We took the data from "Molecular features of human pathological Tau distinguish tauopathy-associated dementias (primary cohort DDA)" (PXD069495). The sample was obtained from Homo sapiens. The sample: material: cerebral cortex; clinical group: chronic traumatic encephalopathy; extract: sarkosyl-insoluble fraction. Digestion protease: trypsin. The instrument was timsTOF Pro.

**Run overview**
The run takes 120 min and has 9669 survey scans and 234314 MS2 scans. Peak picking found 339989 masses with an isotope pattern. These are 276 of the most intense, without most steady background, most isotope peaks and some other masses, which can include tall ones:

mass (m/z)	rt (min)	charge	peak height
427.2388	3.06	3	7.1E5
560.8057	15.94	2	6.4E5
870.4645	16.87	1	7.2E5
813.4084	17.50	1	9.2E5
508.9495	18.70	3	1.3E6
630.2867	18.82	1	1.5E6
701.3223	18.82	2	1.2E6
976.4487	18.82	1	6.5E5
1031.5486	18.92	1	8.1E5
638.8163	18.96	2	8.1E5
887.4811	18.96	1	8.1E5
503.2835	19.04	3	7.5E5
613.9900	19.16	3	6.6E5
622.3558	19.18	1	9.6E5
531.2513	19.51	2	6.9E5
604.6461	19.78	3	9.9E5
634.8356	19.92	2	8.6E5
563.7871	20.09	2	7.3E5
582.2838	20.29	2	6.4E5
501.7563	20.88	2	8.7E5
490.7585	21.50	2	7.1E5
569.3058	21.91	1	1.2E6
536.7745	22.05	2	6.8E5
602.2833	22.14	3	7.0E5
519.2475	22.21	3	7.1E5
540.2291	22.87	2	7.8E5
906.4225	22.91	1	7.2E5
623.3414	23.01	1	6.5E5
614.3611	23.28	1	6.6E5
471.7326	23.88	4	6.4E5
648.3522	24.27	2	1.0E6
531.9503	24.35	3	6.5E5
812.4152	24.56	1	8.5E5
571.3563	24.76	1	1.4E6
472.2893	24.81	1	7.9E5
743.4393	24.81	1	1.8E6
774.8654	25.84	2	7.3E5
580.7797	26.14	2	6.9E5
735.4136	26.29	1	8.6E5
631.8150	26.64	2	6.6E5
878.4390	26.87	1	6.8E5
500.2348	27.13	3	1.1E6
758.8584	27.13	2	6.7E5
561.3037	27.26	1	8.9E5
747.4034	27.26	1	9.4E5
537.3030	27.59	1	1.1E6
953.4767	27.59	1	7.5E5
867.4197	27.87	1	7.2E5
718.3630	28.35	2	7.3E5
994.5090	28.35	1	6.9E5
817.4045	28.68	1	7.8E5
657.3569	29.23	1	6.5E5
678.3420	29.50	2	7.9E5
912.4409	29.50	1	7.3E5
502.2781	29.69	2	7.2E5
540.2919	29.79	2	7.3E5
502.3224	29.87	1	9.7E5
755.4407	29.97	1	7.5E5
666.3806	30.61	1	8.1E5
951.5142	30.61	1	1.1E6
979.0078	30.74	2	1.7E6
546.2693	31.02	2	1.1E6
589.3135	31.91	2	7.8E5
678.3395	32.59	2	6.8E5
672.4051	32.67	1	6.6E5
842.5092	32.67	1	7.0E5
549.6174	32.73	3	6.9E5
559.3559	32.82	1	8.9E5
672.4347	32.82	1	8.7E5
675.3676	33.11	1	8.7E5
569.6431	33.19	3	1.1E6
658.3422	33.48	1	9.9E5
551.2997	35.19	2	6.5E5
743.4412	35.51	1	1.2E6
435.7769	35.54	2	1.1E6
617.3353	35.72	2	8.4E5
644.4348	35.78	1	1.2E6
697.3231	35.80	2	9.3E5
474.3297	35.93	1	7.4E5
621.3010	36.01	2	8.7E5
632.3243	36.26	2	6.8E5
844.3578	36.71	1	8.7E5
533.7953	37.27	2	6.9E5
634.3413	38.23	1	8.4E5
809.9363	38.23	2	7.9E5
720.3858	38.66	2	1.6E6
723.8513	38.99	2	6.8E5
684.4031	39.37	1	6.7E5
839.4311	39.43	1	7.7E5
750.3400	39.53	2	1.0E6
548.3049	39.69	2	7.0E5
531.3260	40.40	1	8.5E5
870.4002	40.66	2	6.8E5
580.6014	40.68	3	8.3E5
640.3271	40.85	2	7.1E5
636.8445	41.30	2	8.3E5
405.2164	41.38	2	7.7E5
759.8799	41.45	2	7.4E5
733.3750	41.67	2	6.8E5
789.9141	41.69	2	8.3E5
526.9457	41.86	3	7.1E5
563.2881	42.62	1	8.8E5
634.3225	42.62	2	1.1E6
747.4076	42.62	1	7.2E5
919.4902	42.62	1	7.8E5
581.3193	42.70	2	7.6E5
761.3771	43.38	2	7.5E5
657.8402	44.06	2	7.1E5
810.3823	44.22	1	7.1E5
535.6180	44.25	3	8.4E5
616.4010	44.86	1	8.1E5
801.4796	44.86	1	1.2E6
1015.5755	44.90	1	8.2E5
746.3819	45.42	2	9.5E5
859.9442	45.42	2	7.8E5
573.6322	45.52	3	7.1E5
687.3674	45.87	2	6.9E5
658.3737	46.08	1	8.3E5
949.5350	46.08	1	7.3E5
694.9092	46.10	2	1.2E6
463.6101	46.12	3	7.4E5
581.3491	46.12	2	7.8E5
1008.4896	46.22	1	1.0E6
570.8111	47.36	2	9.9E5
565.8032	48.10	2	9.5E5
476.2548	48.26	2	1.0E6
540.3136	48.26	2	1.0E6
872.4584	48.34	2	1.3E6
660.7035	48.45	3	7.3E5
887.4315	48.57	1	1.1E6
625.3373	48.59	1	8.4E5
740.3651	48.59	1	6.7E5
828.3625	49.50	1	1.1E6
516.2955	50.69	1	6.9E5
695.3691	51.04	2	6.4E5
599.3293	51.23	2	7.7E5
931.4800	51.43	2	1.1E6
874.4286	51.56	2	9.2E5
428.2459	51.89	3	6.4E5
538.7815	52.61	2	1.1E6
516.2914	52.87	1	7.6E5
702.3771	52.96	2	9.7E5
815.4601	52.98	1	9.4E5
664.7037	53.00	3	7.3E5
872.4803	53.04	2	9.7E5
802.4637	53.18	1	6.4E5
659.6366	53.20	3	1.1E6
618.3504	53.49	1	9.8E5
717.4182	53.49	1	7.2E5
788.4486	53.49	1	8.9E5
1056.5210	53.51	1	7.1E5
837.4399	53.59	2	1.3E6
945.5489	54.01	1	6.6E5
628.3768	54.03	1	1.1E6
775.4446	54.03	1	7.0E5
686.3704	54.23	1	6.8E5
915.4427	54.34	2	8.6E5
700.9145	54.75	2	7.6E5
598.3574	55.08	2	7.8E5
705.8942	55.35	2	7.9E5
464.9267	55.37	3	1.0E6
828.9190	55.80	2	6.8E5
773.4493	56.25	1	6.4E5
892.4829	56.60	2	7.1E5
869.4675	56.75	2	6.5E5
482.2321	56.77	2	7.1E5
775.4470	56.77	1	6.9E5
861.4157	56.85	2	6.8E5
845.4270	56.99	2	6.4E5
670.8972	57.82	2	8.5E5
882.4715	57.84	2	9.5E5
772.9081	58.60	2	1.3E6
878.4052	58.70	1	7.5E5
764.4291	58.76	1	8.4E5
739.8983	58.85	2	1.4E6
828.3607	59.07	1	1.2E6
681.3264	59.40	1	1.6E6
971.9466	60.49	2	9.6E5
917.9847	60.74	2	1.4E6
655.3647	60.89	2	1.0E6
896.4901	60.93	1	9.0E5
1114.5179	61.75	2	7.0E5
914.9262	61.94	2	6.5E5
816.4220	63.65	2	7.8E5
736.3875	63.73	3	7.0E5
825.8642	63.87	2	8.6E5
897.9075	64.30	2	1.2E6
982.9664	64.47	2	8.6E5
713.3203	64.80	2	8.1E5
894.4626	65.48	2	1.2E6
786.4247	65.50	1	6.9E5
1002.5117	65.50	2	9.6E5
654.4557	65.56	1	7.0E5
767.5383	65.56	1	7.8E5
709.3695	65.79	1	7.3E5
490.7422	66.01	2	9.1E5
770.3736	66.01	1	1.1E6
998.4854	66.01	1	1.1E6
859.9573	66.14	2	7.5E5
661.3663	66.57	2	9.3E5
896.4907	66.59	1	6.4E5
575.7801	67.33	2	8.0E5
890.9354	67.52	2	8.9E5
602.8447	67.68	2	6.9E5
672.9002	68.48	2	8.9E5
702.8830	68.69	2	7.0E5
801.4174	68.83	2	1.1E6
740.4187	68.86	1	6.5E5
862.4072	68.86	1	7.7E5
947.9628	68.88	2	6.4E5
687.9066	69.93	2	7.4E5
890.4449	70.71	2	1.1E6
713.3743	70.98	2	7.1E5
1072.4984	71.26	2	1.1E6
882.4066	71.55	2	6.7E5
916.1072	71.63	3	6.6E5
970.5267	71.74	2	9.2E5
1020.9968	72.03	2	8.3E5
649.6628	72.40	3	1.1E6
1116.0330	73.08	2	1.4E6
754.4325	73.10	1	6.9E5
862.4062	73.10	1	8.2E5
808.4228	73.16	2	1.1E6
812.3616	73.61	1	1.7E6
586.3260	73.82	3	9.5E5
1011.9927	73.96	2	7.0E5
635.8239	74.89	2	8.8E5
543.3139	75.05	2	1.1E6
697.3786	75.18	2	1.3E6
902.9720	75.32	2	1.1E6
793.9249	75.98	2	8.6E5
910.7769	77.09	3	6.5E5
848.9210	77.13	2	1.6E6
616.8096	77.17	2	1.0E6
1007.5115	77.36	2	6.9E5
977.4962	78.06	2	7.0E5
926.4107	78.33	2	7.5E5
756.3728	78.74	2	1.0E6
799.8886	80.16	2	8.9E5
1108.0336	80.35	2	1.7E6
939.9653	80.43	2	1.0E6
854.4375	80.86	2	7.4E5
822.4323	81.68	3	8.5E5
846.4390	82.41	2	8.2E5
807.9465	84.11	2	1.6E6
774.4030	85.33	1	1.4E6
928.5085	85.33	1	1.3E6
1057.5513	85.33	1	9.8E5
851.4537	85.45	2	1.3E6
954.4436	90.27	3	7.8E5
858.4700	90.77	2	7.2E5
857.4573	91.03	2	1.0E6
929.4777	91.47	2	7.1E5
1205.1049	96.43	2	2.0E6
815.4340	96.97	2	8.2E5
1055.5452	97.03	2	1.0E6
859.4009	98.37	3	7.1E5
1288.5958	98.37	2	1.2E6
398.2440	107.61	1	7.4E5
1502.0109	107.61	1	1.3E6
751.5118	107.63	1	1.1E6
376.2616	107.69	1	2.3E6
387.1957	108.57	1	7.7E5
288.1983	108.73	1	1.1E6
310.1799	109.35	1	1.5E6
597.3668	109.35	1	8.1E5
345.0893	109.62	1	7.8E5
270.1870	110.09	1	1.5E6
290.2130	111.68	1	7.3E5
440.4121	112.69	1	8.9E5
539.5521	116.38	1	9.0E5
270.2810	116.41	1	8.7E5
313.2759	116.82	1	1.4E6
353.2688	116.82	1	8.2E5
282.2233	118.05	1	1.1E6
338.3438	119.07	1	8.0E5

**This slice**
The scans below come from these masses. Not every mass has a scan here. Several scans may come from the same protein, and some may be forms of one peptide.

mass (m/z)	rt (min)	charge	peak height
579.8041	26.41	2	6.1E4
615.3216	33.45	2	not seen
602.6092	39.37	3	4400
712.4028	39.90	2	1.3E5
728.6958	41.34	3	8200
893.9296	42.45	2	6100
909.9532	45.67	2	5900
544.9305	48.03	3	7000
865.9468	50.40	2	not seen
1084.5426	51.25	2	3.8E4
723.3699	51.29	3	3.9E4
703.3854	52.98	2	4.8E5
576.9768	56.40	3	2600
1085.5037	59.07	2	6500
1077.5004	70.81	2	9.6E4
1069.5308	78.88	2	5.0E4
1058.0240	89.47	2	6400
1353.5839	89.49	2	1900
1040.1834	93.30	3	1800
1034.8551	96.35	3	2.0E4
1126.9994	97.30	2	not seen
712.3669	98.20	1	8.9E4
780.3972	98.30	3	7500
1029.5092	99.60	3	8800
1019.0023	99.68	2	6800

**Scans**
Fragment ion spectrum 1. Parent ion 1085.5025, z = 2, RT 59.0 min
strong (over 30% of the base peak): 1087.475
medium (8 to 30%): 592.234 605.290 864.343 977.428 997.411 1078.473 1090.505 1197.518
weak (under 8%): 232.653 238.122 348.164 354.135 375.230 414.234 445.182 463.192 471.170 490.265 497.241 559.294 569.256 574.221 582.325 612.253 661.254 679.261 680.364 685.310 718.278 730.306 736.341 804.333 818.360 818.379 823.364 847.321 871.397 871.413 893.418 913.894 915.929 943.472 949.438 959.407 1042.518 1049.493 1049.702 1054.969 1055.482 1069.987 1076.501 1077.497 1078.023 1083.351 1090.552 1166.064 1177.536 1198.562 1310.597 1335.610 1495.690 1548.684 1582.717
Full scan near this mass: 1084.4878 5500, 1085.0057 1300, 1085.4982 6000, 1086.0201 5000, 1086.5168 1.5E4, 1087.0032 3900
Possible sequences: unassigned

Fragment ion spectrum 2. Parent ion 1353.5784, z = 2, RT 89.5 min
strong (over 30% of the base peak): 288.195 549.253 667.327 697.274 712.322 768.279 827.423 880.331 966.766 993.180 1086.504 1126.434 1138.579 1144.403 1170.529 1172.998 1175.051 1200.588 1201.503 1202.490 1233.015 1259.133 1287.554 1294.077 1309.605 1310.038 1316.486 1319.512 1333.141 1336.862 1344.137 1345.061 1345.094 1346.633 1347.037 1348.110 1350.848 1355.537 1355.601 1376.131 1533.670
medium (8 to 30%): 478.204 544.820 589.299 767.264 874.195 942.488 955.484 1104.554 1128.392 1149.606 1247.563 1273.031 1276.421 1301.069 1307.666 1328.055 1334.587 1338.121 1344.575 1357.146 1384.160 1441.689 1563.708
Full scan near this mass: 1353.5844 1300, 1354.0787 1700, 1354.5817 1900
Possible sequences:
1. NEKC(triox)NENYTTDFIFNLYSEEGK: speculative, 30%
2. anything else: fair, 70%
Protein: ATP-dependent 6-phosphofructokinase, muscle type (PFKM, P08237), if the peptide is right
What each peak is: y5+ at 549.253 | y6+ at 712.322 | y9+ at 1086.504 | b9+ at 1144.403 | y21-H2O++ at 1287.554 | precursor-H2O++ at 1344.575 | precursor-NH3++ at 1345.061

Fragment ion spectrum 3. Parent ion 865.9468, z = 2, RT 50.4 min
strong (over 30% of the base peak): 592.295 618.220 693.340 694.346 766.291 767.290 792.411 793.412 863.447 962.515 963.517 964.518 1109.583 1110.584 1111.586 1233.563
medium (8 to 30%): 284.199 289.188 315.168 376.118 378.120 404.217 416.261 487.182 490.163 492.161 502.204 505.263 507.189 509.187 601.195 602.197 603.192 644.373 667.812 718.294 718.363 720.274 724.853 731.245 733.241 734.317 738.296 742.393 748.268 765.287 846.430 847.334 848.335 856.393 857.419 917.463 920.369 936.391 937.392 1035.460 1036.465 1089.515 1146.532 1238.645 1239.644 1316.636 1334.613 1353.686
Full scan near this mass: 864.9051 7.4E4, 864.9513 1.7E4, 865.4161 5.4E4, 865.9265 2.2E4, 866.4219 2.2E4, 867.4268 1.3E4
Possible sequences:
1. IAVLTSGGDAQGMNAAVR: good, 90%
Protein: ATP-dependent 6-phosphofructokinase, muscle type (PFKM, P08237)
What each peak is: b3+ at 284.199 | y4+ at 416.261 | y14++ at 667.812 | y7+ at 718.363 | y8+ at 846.430 | y9+ at 917.463 | y11+ at 1089.515 | y12+ at 1146.532 | y13+ at 1233.563 | y14+ at 1334.613

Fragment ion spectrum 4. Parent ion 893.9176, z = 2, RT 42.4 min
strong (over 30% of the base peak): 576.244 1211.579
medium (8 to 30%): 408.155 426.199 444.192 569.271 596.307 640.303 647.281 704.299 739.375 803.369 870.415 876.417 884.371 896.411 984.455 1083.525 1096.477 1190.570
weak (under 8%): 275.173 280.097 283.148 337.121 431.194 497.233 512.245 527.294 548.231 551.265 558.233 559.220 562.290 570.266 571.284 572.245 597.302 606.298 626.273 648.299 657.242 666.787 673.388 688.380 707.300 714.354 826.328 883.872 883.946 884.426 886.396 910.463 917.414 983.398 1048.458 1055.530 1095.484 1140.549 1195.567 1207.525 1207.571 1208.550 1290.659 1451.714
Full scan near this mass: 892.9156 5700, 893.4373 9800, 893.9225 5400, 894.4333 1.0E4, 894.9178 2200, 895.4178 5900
Possible sequences:
1. SGSHTVAVMNVGAPAAGM(ox)N: firm, 99%
Protein: ATP-dependent 6-phosphofructokinase, muscle type (PFKM, P08237)
What each peak is: y2+ at 280.097 | y3+ at 337.121 | y4+ at 408.155 | int(PAAGM(ox)) at 444.192 | y6-CH4SO+ at 512.245 | b6-H2O+ at 551.265 | y6-NH3+ at 559.220 | b6+ at 569.271 | y6+ at 576.244 | b13++ at 606.298 | b7+ at 640.303 | y7+ at 647.281 | y8+ at 704.299 | b8+ at 739.375 | y9+ at 803.369 | b9+ at 870.415 | y10+ at 917.414 | b10+ at 984.455 | y11+ at 1048.458 | a11+ at 1055.530 | b11+ at 1083.525 | b12+ at 1140.549 | b13+ at 1211.579

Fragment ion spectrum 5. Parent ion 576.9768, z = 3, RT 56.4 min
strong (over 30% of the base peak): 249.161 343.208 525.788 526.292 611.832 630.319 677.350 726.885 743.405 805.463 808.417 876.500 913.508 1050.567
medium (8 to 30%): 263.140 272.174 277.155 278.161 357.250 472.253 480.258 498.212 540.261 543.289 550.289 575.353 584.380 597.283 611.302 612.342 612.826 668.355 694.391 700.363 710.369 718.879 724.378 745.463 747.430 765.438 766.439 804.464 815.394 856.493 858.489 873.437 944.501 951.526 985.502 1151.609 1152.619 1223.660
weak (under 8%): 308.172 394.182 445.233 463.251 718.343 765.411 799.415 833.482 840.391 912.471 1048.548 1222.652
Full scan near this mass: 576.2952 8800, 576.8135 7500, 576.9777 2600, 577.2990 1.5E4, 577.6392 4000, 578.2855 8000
Possible sequences:
1. IYVMATHGILSAEAPR: firm, 99%
Protein: Phosphoribosyl pyrophosphate synthase-associated protein 1 (PRPSAP1, Q14558)
What each peak is: a2+ at 249.161 | y5-H2O++ at 263.140 | y2+ at 272.174 | b2+ at 277.155 | int(HGI) at 308.172 | y3+ at 343.208 | int(YVM) at 394.182 | y4+ at 472.253 | y10++ at 525.788 | y5+ at 543.289 | y12++ at 611.832 | y6+ at 630.319 | y13++ at 677.350 | y14++ at 726.885 | y7+ at 743.405 | y15-H2O++ at 799.415 | y15++ at 808.417 | y8+ at 856.493 | b8+ at 873.437 | y9+ at 913.508 | y10+ at 1050.567 | y11+ at 1151.609 | y11+ isotope at 1152.619 | y12+ at 1222.652 | y12+ isotope at 1223.660
Probable co-eluting peptide: SNFGYNIPLK (2+, m/z 576.81): y3+ at 357.250 | y5+ at 584.380 | y7+ at 804.464 | y8+ at 951.526

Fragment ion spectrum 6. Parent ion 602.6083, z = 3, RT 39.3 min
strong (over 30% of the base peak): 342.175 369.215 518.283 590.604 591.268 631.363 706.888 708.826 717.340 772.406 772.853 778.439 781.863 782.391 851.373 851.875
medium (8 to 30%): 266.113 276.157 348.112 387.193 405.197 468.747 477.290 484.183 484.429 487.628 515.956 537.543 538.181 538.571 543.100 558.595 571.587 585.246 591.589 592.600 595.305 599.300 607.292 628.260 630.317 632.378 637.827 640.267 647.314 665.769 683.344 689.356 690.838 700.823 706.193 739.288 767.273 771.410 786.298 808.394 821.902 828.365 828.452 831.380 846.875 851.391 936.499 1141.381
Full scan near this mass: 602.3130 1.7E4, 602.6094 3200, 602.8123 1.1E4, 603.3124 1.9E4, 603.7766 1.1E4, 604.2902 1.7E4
Possible sequences:
1. NEEC(pam)DHTQFLIEEK: firm, 99%
Protein: Guanylate cyclase soluble subunit beta-1 (GUCY1B1, Q02153)
What each peak is: y2+ at 276.157 | y3-H2O+ at 387.193 | y3+ at 405.197 | y4+ at 518.283 | y10++ at 630.317 | y5+ at 631.363 | y11-NH3++ at 708.826 | y11++ at 717.340 | y12-H2O++ at 772.853 | y6+ at 778.439 | y12++ at 781.863

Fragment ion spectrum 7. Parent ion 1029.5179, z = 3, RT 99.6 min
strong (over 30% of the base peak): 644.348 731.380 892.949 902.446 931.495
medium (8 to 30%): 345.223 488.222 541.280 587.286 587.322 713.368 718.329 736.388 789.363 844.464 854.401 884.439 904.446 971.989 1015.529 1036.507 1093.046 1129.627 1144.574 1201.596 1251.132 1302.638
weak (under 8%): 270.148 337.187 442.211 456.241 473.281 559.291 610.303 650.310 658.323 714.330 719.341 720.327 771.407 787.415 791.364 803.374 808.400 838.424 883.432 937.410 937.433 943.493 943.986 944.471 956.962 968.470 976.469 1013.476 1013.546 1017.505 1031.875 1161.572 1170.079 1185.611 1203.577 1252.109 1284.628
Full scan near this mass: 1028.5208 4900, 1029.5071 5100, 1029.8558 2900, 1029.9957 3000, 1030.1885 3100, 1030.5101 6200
Possible sequences:
1. MGVEAVMALLEGTPDTPAC(pam)VVSLSGNQAVR: firm, 99%
Protein: ATP-dependent 6-phosphofructokinase, muscle type (PFKM, P08237)
What each peak is: y3+ at 345.223 | int(PAC(pam)V) at 442.211 | y4+ at 473.281 | b5+ at 488.222 | int(PAC(pam)VV) at 541.280 | a6+ at 559.291 | b6+ at 587.286 | y5+ at 587.322 | y6+ at 644.348 | y7-H2O+ at 713.368 | b7+ at 718.329 | y7+ at 731.380 | y14++ at 736.388 | b8+ at 789.363 | y8+ at 844.464 | b9-H2O+ at 884.439 | y17++ at 892.949 | b9+ at 902.446 | y9+ at 931.495 | y19++ at 971.989 | y10-NH3+ at 1013.546 | b10+ at 1015.529 | y20++ at 1036.507 | y21++ at 1093.046 | y11+ at 1129.627 | b11+ at 1144.574 | b12+ at 1201.596 | b13-H2O+ at 1284.628 | b13+ at 1302.638

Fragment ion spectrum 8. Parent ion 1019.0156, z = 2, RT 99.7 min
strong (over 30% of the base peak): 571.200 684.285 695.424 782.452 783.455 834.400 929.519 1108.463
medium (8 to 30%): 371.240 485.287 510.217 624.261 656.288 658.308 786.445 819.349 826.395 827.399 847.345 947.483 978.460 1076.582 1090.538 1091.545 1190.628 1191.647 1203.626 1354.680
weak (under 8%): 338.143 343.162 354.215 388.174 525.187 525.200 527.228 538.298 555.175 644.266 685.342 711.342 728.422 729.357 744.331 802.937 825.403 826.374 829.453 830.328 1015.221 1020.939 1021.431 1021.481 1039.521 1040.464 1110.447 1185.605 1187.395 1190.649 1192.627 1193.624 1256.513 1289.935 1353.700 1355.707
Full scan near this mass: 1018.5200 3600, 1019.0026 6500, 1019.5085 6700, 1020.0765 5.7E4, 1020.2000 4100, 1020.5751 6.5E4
Possible sequences:
1. LGSGDDISVFVIPLGGPGSYS: good, 90%
Protein: Protein phosphatase 1J (PPM1J, Q5JR12)
What each peak is: y5+ at 510.217 | y7+ at 624.261 | b7+ at 658.308 | b9-H2O+ at 826.395 | y9+ at 834.400 | y10+ at 947.483 | b11+ at 1090.538 | b12-H2O+ at 1185.605 | y12+ at 1193.624 | b12+ at 1203.626

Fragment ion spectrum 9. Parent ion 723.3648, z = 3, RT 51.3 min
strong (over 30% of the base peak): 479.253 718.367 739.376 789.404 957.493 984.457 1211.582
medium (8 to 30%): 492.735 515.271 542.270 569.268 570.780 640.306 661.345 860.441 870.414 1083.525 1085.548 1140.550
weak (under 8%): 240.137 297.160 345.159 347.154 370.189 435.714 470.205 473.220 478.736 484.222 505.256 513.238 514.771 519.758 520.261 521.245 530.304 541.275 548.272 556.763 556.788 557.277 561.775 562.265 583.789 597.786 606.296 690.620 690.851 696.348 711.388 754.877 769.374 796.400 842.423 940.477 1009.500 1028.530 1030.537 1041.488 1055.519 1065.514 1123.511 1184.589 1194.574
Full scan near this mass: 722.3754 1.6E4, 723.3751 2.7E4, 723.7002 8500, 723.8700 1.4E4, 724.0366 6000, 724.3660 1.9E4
Against scan 4, this peptide measures about 381.25 Da heavier. The peaks in common include that scan's b7+, b8+, b9+, b10+, b11+, b12+, b13+ and b13++. Moved by the same mass: that scan's y2+ to 661.345 (y6+ here), y3+ to 718.367 (y7+ here), y4+ to 789.404 (y8+ here), y6+ to 957.493 (y10+ here), y7+ to 1028.530 (y11+ here).
Possible sequences:
1. SGSHTVAVMNVGAPAAGMNAAVR: firm, 99%
Protein: ATP-dependent 6-phosphofructokinase, muscle type (PFKM, P08237)
What each peak is: int(VMN) at 345.159 | b8++ at 370.189 | b9++ at 435.714 | b5+ at 470.205 | y10++ at 479.253 | b10-NH3++ at 484.222 | b10++ at 492.735 | y11++ at 514.771 | y5+ at 530.304 | a6+ at 541.275 | b11++ at 542.270 | b12-H2O++ at 561.775 | b12-NH3++ at 562.265 | b6+ at 569.268 | b12++ at 570.780 | b13-NH3++ at 597.786 | b13++ at 606.296 | b7+ at 640.306 | y6+ at 661.345 | y7+ at 718.367 | b8+ at 739.376 | y8+ at 789.404 | a9+ at 842.423 | y9+ at 860.441 | b9+ at 870.414 | y10-NH3+ at 940.477 | y10+ at 957.493 | b10+ at 984.457 | y11+ at 1028.530 | b11-H2O+ at 1065.514 | b11+ at 1083.525 | y12+ at 1085.548 | b12-NH3+ at 1123.511 | b12+ at 1140.550 | b13+ at 1211.582

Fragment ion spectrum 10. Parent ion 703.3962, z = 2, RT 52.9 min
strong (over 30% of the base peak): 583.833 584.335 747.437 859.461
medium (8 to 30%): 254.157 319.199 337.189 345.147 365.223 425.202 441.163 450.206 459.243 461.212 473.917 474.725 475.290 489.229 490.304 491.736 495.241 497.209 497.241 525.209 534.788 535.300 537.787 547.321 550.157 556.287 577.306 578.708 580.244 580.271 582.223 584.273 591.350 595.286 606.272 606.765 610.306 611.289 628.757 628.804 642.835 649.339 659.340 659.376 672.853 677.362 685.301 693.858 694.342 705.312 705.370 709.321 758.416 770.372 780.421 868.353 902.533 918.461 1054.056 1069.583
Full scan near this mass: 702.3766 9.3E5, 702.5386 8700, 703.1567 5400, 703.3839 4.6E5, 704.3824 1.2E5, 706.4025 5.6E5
Possible sequences:
1. (pyro)-EKPPITVVGDVGGR: speculative, 35%
2. anything else: fair, 65%
Protein: Phosphoribosyl pyrophosphate synthase-associated protein 1 (PRPSAP1, Q14558) (or a close relative), if the peptide is right
What each peak is: b3+ at 337.189 | b7-H2O++ at 365.223 | y11++ at 535.300 | b5+ at 547.321 | y12++ at 583.833 | y12++ isotope at 584.335 | y7+ at 659.340 | b7+ at 747.437 | y8+ at 758.416 | y9+ at 859.461 | y11+ at 1069.583

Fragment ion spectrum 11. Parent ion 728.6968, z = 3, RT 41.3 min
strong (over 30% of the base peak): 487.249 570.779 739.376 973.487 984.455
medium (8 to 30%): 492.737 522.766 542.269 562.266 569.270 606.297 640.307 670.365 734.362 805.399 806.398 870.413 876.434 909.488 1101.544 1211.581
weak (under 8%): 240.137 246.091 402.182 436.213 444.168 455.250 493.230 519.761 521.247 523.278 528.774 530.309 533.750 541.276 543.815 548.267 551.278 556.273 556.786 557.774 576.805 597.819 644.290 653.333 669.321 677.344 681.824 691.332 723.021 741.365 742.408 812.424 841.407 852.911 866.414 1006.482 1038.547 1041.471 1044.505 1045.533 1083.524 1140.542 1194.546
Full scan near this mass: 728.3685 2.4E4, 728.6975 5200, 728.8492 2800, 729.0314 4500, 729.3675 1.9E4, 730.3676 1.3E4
Compared with scan 9, this peptide measures about 16.00 Da heavier. Shared peaks include scan 9's b10++, b11+, b11++, b12+, b12++, b13+, b13++ and y5+. Moved by the same mass: scan 9's y6+ to 677.344, y7+ to 734.362, y8+ to 805.399, y9+ to 876.434, y10+ to 973.487.
Possible sequences:
1. SGSHTVAVMNVGAPAAGM(ox)NAAVR: firm, 99%
Protein: ATP-dependent 6-phosphofructokinase, muscle type (PFKM, P08237)
What each peak is: int(MN) at 246.091 | int(MNVG) at 402.182 | y10-CH4SO++ at 455.250 | y10++ at 487.249 | b10++ at 492.737 | y11++ at 522.766 | y5+ at 530.309 | b11-NH3++ at 533.750 | a6+ at 541.276 | b11++ at 542.269 | y12++ at 551.278 | b12-NH3++ at 562.266 | b6+ at 569.270 | b12++ at 570.779 | b13++ at 606.297 | b7+ at 640.307 | y7-CH4SO+ at 670.365 | y6+ at 677.344 | b15-NH3++ at 681.824 | precursor-NH3+++ at 723.021 | y7+ at 734.362 | b8+ at 739.376 | y8+ at 805.399 | y8+ isotope at 806.398 | b9+ at 870.413 | y9+ at 876.434 | y10-CH4SO+ at 909.488 | y10+ at 973.487 | b10+ at 984.455 | b11+ at 1083.524 | y12+ at 1101.544 | b12+ at 1140.542 | b13-NH3+ at 1194.546 | b13+ at 1211.581

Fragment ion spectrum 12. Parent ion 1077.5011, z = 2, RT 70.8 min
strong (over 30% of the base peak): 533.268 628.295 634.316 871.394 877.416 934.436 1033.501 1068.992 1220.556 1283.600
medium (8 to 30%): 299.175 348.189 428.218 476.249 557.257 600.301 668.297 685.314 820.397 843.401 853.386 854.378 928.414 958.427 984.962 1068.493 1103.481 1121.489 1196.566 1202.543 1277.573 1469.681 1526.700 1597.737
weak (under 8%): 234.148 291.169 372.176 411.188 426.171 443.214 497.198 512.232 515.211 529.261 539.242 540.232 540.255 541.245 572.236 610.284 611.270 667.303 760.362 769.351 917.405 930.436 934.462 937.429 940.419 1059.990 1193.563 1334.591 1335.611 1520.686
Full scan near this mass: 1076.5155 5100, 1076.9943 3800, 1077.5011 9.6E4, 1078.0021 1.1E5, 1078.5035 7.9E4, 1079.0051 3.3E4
Possible sequences:
1. GQIEEAGWSYVGGWTGQGGSK: firm, 99%
Protein: ATP-dependent 6-phosphofructokinase, muscle type (PFKM, P08237)
What each peak is: y2+ at 234.148 | y3+ at 291.169 | b3+ at 299.175 | y4+ at 348.189 | int(IEE) at 372.176 | b4-NH3+ at 411.188 | b4+ at 428.218 | int(IEEA) at 443.214 | y5+ at 476.249 | a5+ at 529.261 | y6+ at 533.268 | b5-H2O+ at 539.242 | b5-NH3+ at 540.232 | b5+ at 557.257 | a6+ at 600.301 | b6-H2O+ at 610.284 | b6-NH3+ at 611.270 | b6+ at 628.295 | y7+ at 634.316 | b7-H2O+ at 667.303 | b7-NH3+ at 668.297 | b7+ at 685.314 | y8+ at 820.397 | a8+ at 843.401 | b8-H2O+ at 853.386 | b8-NH3+ at 854.378 | b8+ at 871.394 | y9+ at 877.416 | y10-NH3+ at 917.405 | y18++ at 928.414 | a9+ at 930.436 | y10+ at 934.436 | b9-H2O+ at 940.419 | b9+ at 958.427 | y19++ at 984.962 | y11+ at 1033.501 | precursor-H2O++ at 1068.493 | precursor-NH3++ at 1068.992 | b10-H2O+ at 1103.481 | b10+ at 1121.489 | y12+ at 1196.566 | b11-H2O+ at 1202.543 | b11+ at 1220.556 | b12+ at 1277.573 | y13+ at 1283.600 | b13+ at 1334.591 | y14+ at 1469.681 | b14+ at 1520.686 | y15+ at 1526.700 | y16+ at 1597.737

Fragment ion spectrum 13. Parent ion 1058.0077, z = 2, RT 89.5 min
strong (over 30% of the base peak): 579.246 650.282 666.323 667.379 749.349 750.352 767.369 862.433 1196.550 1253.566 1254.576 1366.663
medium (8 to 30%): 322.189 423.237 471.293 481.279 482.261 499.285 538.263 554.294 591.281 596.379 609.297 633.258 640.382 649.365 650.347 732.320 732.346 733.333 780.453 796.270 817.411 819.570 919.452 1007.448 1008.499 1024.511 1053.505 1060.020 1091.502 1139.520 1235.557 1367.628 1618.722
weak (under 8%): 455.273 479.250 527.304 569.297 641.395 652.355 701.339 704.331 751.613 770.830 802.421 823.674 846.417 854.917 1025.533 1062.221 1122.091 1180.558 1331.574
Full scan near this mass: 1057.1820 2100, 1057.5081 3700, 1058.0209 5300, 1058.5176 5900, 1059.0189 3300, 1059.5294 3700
Possible sequences:
1. GITNLC(triox)VIGGDGSLTGADTFR: good, 90%
Protein: ATP-dependent 6-phosphofructokinase, muscle type (PFKM, P08237)
What each peak is: y2+ at 322.189 | y3+ at 423.237 | a5+ at 471.293 | b5-H2O+ at 481.279 | b5-NH3+ at 482.261 | b5+ at 499.285 | y4+ at 538.263 | y5-H2O+ at 591.281 | y5+ at 609.297 | b6-NH3+ at 633.258 | b6+ at 650.282 | y6+ at 666.323 | b7-NH3+ at 732.320 | b7+ at 749.349 | y7-NH3+ at 750.352 | y7+ at 767.369 | b8+ at 862.433 | b9+ at 919.452 | y10+ at 1024.511 | b11+ at 1091.502 | y11+ at 1139.520 | y12+ at 1196.550 | b13+ at 1235.557 | y13+ at 1253.566 | y13+ isotope at 1254.576 | y14+ at 1366.663

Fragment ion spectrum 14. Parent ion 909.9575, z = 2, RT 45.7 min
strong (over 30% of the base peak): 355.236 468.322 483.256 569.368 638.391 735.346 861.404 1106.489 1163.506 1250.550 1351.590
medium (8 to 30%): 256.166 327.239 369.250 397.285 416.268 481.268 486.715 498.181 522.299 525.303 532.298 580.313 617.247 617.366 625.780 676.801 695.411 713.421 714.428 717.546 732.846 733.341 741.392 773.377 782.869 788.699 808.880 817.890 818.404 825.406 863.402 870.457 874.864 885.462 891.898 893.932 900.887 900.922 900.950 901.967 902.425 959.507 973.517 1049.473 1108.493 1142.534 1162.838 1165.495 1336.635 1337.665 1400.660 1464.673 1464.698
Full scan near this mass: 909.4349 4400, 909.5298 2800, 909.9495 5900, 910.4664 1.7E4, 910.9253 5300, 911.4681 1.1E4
Possible sequences:
1. AIAVLTSGGDAQGM(ox)N(deam)AAVR: good, 95%
Protein: ATP-dependent 6-phosphofructokinase, muscle type (PFKM, P08237)
What each peak is: b3+ at 256.166 | a4+ at 327.239 | b4+ at 355.236 | int(IAVL) at 397.285 | y4+ at 416.268 | b5+ at 468.322 | b6+ at 569.368 | y13++ at 625.780 | b7-H2O+ at 638.391 | b8-H2O+ at 695.411 | b8+ at 713.421 | y15++ at 732.846 | y15++ isotope at 733.341 | y7+ at 735.346 | y16-H2O++ at 773.377 | y17-H2O++ at 808.880 | y17++ at 817.890 | y8+ at 863.402 | b10+ at 885.462 | precursor-H2O++ at 900.950 | y10+ at 1049.473 | y11+ at 1106.489 | y12+ at 1163.506 | y13+ at 1250.550 | y14+ at 1351.590 | y15+ at 1464.673

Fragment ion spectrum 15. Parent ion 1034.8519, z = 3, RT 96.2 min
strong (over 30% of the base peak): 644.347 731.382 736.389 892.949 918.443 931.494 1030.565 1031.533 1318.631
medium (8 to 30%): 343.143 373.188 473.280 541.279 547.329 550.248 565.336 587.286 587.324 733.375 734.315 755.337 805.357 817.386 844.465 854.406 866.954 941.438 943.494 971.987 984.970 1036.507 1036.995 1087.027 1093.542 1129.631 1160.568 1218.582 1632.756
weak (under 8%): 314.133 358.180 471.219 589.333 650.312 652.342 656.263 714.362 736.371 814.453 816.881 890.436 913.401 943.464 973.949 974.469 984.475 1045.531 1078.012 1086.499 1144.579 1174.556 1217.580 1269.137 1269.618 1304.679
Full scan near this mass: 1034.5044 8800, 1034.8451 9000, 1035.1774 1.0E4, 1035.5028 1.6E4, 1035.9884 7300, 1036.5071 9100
Compared with scan 7, the neutral mass is about 16.00 Da heavier. Shared peaks include that scan's y7+, y8+, y9+, y11+, y14++, y17++, y19++ and y20++. Moved by the same mass: that scan's b7+ to 734.315, b8+ to 805.357, b9+ to 918.443, b10+ to 1031.533, b11+ to 1160.568.
Possible sequences:
1. MGVEAVM(ox)ALLEGTPDTPAC(pam)VVSLSGNQAVR: firm, 98%
Protein: ATP-dependent 6-phosphofructokinase, muscle type (PFKM, P08237)
What each peak is: int(TPD) at 314.133 | int(PAC(pam)) at 343.143 | int(C(pam)VV) at 373.188 | y4+ at 473.280 | int(PAC(pam)VV) at 541.279 | b6+ at 587.286 | y5+ at 587.324 | y6+ at 644.347 | y12++ at 652.342 | y7-NH3+ at 714.362 | y7+ at 731.382 | b7+ at 734.315 | y14++ at 736.389 | b8+ at 805.357 | y8+ at 844.465 | y17++ at 892.949 | b9+ at 918.443 | y9+ at 931.494 | y18++ at 943.464 | y19++ at 971.987 | y10+ at 1030.565 | b10+ at 1031.533 | y20++ at 1036.507 | y11+ at 1129.631 | b11+ at 1160.568 | b12+ at 1217.580 | b13+ at 1318.631

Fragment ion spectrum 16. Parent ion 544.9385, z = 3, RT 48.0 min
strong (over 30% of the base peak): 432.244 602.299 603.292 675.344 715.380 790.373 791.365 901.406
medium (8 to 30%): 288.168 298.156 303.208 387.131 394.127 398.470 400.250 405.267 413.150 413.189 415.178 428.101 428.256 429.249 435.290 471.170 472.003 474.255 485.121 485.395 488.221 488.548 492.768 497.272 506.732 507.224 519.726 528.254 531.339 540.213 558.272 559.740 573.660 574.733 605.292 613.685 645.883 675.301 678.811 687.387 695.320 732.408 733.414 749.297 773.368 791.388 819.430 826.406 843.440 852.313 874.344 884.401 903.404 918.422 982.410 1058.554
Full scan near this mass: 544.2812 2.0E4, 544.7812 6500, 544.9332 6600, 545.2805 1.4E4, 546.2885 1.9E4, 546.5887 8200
Possible sequences:
1. KGEIC(pam)IQDGWEGVK: firm, 99%
Protein: Ras-related protein Rab-39A (RAB39A, Q14964)
What each peak is: y3+ at 303.208 | b4+ at 428.256 | y4+ at 432.244 | b5+ at 602.299 | y10++ at 603.292 | y6+ at 675.344 | a6+ at 687.387 | b6+ at 715.380 | y7+ at 790.373 | b7-NH3+ at 826.406 | b7+ at 843.440 | y8-NH3+ at 901.406 | y8+ at 918.422

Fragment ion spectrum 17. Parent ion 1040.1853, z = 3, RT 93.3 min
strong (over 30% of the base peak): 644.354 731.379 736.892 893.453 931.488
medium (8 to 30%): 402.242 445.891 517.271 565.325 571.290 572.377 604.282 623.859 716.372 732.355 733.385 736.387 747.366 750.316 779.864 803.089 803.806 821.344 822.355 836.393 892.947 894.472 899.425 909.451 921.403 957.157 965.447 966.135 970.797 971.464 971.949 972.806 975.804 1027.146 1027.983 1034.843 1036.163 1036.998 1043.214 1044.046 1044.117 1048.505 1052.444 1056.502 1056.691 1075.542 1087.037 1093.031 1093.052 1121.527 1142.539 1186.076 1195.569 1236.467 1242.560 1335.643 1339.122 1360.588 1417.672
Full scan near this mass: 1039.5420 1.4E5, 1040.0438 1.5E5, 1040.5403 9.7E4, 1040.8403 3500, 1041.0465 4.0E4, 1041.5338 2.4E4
Relative to scan 15, the neutral mass is about 16.00 Da heavier. Shared peaks include that scan's y6+, y7+, y9+, y14++ and y17++. Moved by the same mass: that scan's b7+ to 750.316, b8+ to 821.344.
Possible sequences:
1. M(ox)GVEAVM(ox)ALLEGTPDTPAC(pam)VVSLSGNQAVR: good, 90%
Protein: ATP-dependent 6-phosphofructokinase, muscle type (PFKM, P08237)
What each peak is: y11++ at 565.325 | y6+ at 644.354 | y7+ at 731.379 | y14++ at 736.387 | y14++ isotope at 736.892 | b7+ at 750.316 | b8+ at 821.344 | y17++ at 892.947 | y17++ isotope at 893.453 | y9+ at 931.488 | y20-NH3++ at 1027.983 | y21++ at 1093.052

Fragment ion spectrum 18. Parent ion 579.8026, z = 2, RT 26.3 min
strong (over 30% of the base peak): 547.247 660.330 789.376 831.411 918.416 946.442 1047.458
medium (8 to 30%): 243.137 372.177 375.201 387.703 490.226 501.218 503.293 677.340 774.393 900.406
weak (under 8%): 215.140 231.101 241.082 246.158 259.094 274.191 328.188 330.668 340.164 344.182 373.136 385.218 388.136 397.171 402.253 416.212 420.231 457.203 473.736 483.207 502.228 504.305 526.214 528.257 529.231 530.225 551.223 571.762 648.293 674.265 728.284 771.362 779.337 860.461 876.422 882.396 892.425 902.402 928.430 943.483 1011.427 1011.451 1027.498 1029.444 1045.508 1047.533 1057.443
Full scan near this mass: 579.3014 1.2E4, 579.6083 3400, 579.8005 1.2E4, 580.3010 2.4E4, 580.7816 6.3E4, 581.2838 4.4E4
Possible sequences:
1. LVDGPC(pam)TQVR: firm, 99%
Protein: Large ribosomal subunit protein eL14 (RPL14, P50914)
What each peak is: y2+ at 274.191 | b3+ at 328.188 | y3-NH3+ at 385.218 | y6++ at 387.703 | y3+ at 402.253 | y7++ at 416.212 | y4+ at 503.293 | y5+ at 677.340 | y6+ at 774.393 | y7+ at 831.411 | y8-H2O+ at 928.430 | y8+ at 946.442 | y9-H2O+ at 1027.498 | y9+ at 1045.508

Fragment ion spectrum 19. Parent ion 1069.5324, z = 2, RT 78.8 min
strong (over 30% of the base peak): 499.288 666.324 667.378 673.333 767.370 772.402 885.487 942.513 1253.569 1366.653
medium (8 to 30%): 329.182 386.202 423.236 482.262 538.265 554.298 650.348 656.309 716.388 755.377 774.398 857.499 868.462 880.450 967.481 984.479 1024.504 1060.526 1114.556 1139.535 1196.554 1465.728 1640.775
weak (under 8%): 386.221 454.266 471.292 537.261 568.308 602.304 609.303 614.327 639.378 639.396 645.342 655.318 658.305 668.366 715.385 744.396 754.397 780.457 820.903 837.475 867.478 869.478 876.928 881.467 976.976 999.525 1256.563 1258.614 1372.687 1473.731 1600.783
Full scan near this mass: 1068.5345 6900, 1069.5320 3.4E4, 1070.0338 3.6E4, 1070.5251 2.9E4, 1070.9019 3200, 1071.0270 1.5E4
Relative to scan 13, this peptide measures about 23.05 Da heavier. Recurring here: that scan's y5+, y6+, y7+, y10+, y11+, y12+, y13+ and y14+. Shifted by that mass: scan 13's b6+ to 673.333, b7+ to 772.402, b8+ to 885.487, b9+ to 942.513, b11+ to 1114.556.
Possible sequences:
1. GITNLC(pam)VIGGDGSLTGADTFR: firm, 99%
Protein: ATP-dependent 6-phosphofructokinase, muscle type (PFKM, P08237)
What each peak is: int(ITN) at 329.182 | b4+ at 386.202 | y3+ at 423.236 | a5+ at 471.292 | b5-NH3+ at 482.262 | b5+ at 499.288 | y4+ at 538.265 | y5+ at 609.303 | a6+ at 645.342 | b6-H2O+ at 655.318 | b6-NH3+ at 656.309 | y6+ at 666.324 | b6+ at 673.333 | b7-H2O+ at 754.397 | b7-NH3+ at 755.377 | y7+ at 767.370 | b7+ at 772.402 | b8-H2O+ at 867.478 | b8-NH3+ at 868.462 | y17++ at 876.928 | y8+ at 880.450 | b8+ at 885.487 | b9+ at 942.513 | y9+ at 967.481 | y19++ at 984.479 | b10+ at 999.525 | y10+ at 1024.504 | precursor-H2O++ at 1060.526 | b11+ at 1114.556 | y11+ at 1139.535 | y12+ at 1196.554 | y13+ at 1253.569 | b13+ at 1258.614 | y14+ at 1366.653 | y15+ at 1465.728 | b17+ at 1600.783

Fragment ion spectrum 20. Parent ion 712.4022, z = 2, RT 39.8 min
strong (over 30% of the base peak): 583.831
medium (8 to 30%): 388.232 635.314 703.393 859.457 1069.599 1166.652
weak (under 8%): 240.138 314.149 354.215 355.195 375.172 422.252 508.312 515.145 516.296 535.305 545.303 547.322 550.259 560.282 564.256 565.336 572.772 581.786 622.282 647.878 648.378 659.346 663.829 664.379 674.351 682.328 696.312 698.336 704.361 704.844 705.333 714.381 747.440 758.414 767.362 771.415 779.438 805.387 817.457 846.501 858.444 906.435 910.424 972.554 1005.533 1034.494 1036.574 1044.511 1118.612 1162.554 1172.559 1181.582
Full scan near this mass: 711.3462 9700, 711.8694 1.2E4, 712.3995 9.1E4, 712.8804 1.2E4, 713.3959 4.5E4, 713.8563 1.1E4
Possible sequences:
1. EKPPITVVGDVGGR: firm, 99%
Protein: Phosphoribosyl pyrophosphate synthase-associated protein 1 (PRPSAP1, Q14558) (or a close relative)
What each peak is: b2-H2O+ at 240.138 | b3+ at 355.195 | y4+ at 388.232 | int(PPITV) at 508.312 | y11++ at 535.305 | b5-H2O+ at 547.322 | y6+ at 560.282 | b5+ at 565.336 | y12++ at 583.831 | y13++ at 647.878 | b6-H2O+ at 648.378 | y7+ at 659.346 | precursor-H2O++ at 703.393 | b7-H2O+ at 747.440 | y8+ at 758.414 | b8-H2O+ at 846.501 | y9+ at 859.457 | y10+ at 972.554 | b10+ at 1036.574 | y11+ at 1069.599 | b11-NH3+ at 1118.612 | y12+ at 1166.652

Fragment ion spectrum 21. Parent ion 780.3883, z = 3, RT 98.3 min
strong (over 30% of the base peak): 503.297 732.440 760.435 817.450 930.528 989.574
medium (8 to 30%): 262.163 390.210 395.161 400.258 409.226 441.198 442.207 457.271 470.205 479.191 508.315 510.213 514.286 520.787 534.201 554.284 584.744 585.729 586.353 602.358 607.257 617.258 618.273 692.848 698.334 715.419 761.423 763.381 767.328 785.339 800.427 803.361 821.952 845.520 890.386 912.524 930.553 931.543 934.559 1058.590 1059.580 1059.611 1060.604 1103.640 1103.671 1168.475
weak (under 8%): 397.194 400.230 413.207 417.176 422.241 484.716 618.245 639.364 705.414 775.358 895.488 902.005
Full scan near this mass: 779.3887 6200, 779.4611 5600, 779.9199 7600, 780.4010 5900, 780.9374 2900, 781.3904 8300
Possible sequences:
1. EATWESVSMM(ox)LQLGGTVIGSAR: fair, 75%
2. EATWESVSM(ox)MLQLGGTVIGSAR: speculative, 25%
Protein: ATP-dependent 6-phosphofructokinase, muscle type (PFKM, P08237)
What each peak is (best match): y4+ at 390.210 | y9-H2O++ at 400.230 | y9++ at 409.226 | int(TWE) at 417.176 | b4-H2O+ at 470.205 | y5+ at 503.297 | y11-H2O++ at 520.787 | y12++ at 586.353 | y6+ at 602.358 | b5+ at 617.258 | y8+ at 760.435 | a7+ at 775.358 | b7-H2O+ at 785.339 | y9-NH3+ at 800.427 | b7+ at 803.361 | y9+ at 817.450 | b8+ at 890.386 | y10-H2O+ at 912.524 | y10+ at 930.528 | y11+ at 1058.590 | b10+ at 1168.475

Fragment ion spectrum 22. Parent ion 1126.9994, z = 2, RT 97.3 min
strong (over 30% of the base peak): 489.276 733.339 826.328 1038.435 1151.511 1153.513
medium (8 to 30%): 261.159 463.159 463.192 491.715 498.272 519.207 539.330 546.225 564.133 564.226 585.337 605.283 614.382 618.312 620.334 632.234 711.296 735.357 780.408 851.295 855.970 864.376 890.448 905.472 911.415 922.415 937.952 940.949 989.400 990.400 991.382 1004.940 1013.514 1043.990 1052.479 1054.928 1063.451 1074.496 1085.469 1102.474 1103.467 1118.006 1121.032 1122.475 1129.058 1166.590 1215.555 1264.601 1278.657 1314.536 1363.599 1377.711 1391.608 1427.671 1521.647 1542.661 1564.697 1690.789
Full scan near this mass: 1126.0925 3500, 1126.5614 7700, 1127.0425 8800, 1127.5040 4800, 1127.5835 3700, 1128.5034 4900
Possible sequences:
1. EDFATFDYILC(pam)MDESNLR: firm, 99%
Protein: Low molecular weight phosphotyrosine protein phosphatase (ACP1, P24666)
What each peak is: y4+ at 489.276 | b5-H2O+ at 546.225 | b5+ at 564.226 | y5+ at 618.312 | b6+ at 711.296 | y6+ at 733.339 | b7+ at 826.328 | y7+ at 864.376 | y15-H2O++ at 922.415 | b8+ at 989.400 | b8+ isotope at 990.400 | y8+ at 1038.435 | b9+ at 1102.474 | precursor-H2O++ at 1118.006 | y9+ at 1151.511 | b10+ at 1215.555 | y10+ at 1264.601 | y11+ at 1427.671

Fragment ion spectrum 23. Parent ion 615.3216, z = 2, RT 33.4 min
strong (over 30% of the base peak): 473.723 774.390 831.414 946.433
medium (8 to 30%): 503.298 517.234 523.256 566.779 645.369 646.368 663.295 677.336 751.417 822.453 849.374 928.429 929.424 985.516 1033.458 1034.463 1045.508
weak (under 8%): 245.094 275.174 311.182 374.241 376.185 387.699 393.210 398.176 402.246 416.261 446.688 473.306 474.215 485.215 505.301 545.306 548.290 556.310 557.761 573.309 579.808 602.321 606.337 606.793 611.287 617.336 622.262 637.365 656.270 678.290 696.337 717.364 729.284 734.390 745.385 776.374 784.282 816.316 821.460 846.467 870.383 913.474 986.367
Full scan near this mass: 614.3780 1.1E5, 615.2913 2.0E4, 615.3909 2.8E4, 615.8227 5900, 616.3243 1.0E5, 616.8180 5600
Compared with scan 18, this peptide measures about 71.04 Da heavier. Recurring here: that scan's y3+, y4+, y5+, y6+, y6++, y7+, y8+ and y9+.
Possible sequences:
1. ALVDGPC(pam)TQVR: firm, 99%
Protein: Large ribosomal subunit protein eL14 (RPL14, P50914)
What each peak is: y6++ at 387.699 | y3+ at 402.246 | y8++ at 473.723 | y4+ at 503.298 | y9++ at 523.256 | y10++ at 579.808 | y5+ at 677.336 | y6+ at 774.390 | y7+ at 831.414 | y8-H2O+ at 928.429 | y8-NH3+ at 929.424 | y8+ at 946.433 | y9+ at 1045.508

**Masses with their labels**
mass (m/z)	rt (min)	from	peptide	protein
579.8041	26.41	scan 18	LVDGPC(pam)TQVR	RPL14
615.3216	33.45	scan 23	ALVDGPC(pam)TQVR	RPL14
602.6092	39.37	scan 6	NEEC(pam)DHTQFLIEEK	GUCY1B1
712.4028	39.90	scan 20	EKPPITVVGDVGGR	PRPSAP1 (or a close relative)
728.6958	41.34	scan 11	SGSHTVAVMNVGAPAAGM(ox)NAAVR	PFKM
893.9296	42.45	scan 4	SGSHTVAVMNVGAPAAGM(ox)N	PFKM
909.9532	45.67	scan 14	AIAVLTSGGDAQGM(ox)N(deam)AAVR	PFKM
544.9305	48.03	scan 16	KGEIC(pam)IQDGWEGVK	RAB39A
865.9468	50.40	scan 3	IAVLTSGGDAQGMNAAVR	PFKM
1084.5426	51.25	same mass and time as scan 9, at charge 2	SGSHTVAVMNVGAPAAGMNAAVR	PFKM
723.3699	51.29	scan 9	SGSHTVAVMNVGAPAAGMNAAVR	PFKM
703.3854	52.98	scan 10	(pyro)-EKPPITVVGDVGGR (only a guess)	PRPSAP1 (or a close relative), if the peptide is right
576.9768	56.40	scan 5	IYVMATHGILSAEAPR	PRPSAP1
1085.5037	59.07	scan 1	not assigned	-
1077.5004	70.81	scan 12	GQIEEAGWSYVGGWTGQGGSK	PFKM
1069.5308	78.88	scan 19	GITNLC(pam)VIGGDGSLTGADTFR	PFKM
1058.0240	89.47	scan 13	GITNLC(triox)VIGGDGSLTGADTFR	PFKM
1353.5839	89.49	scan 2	NEKC(triox)NENYTTDFIFNLYSEEGK (only a guess)	PFKM, if the peptide is right
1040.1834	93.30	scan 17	M(ox)GVEAVM(ox)ALLEGTPDTPAC(pam)VVSLSGNQAVR	PFKM
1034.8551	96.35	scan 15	MGVEAVM(ox)ALLEGTPDTPAC(pam)VVSLSGNQAVR	PFKM
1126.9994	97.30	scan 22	EDFATFDYILC(pam)MDESNLR	ACP1
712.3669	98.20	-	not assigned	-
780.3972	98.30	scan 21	EATWESVSMM(ox)LQLGGTVIGSAR (site uncertain)	PFKM
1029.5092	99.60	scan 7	MGVEAVMALLEGTPDTPAC(pam)VVSLSGNQAVR	PFKM
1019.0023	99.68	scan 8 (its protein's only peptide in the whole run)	LGSGDDISVFVIPLGGPGSYS	PPM1J (rests on one peptide)

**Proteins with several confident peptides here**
- Scans 3, 4, 7, 9, 11, 12, 13, 14, 15, 17, 19 and 21: 8 peptides of ATP-dependent 6-phosphofructokinase, muscle type (PFKM, P08237). These scans cover residues 17-35, 67-88, 109-129, 316-345, 398-420 and 446-466 of its 780 residues. Scan 2 may belong here too.
- Scans 5 and 20: 2 peptides of Phosphoribosyl pyrophosphate synthase-associated protein 1 (PRPSAP1, Q14558). These scans cover residues 237-250 and 280-295 of its 356 residues. 1 of the peptides could also come from a close relative. Scan 10 may belong here too.
- Scans 18 and 23: 2 peptides of Large ribosomal subunit protein eL14 (RPL14, P50914). These scans cover residues 36-46 of its 215 residues.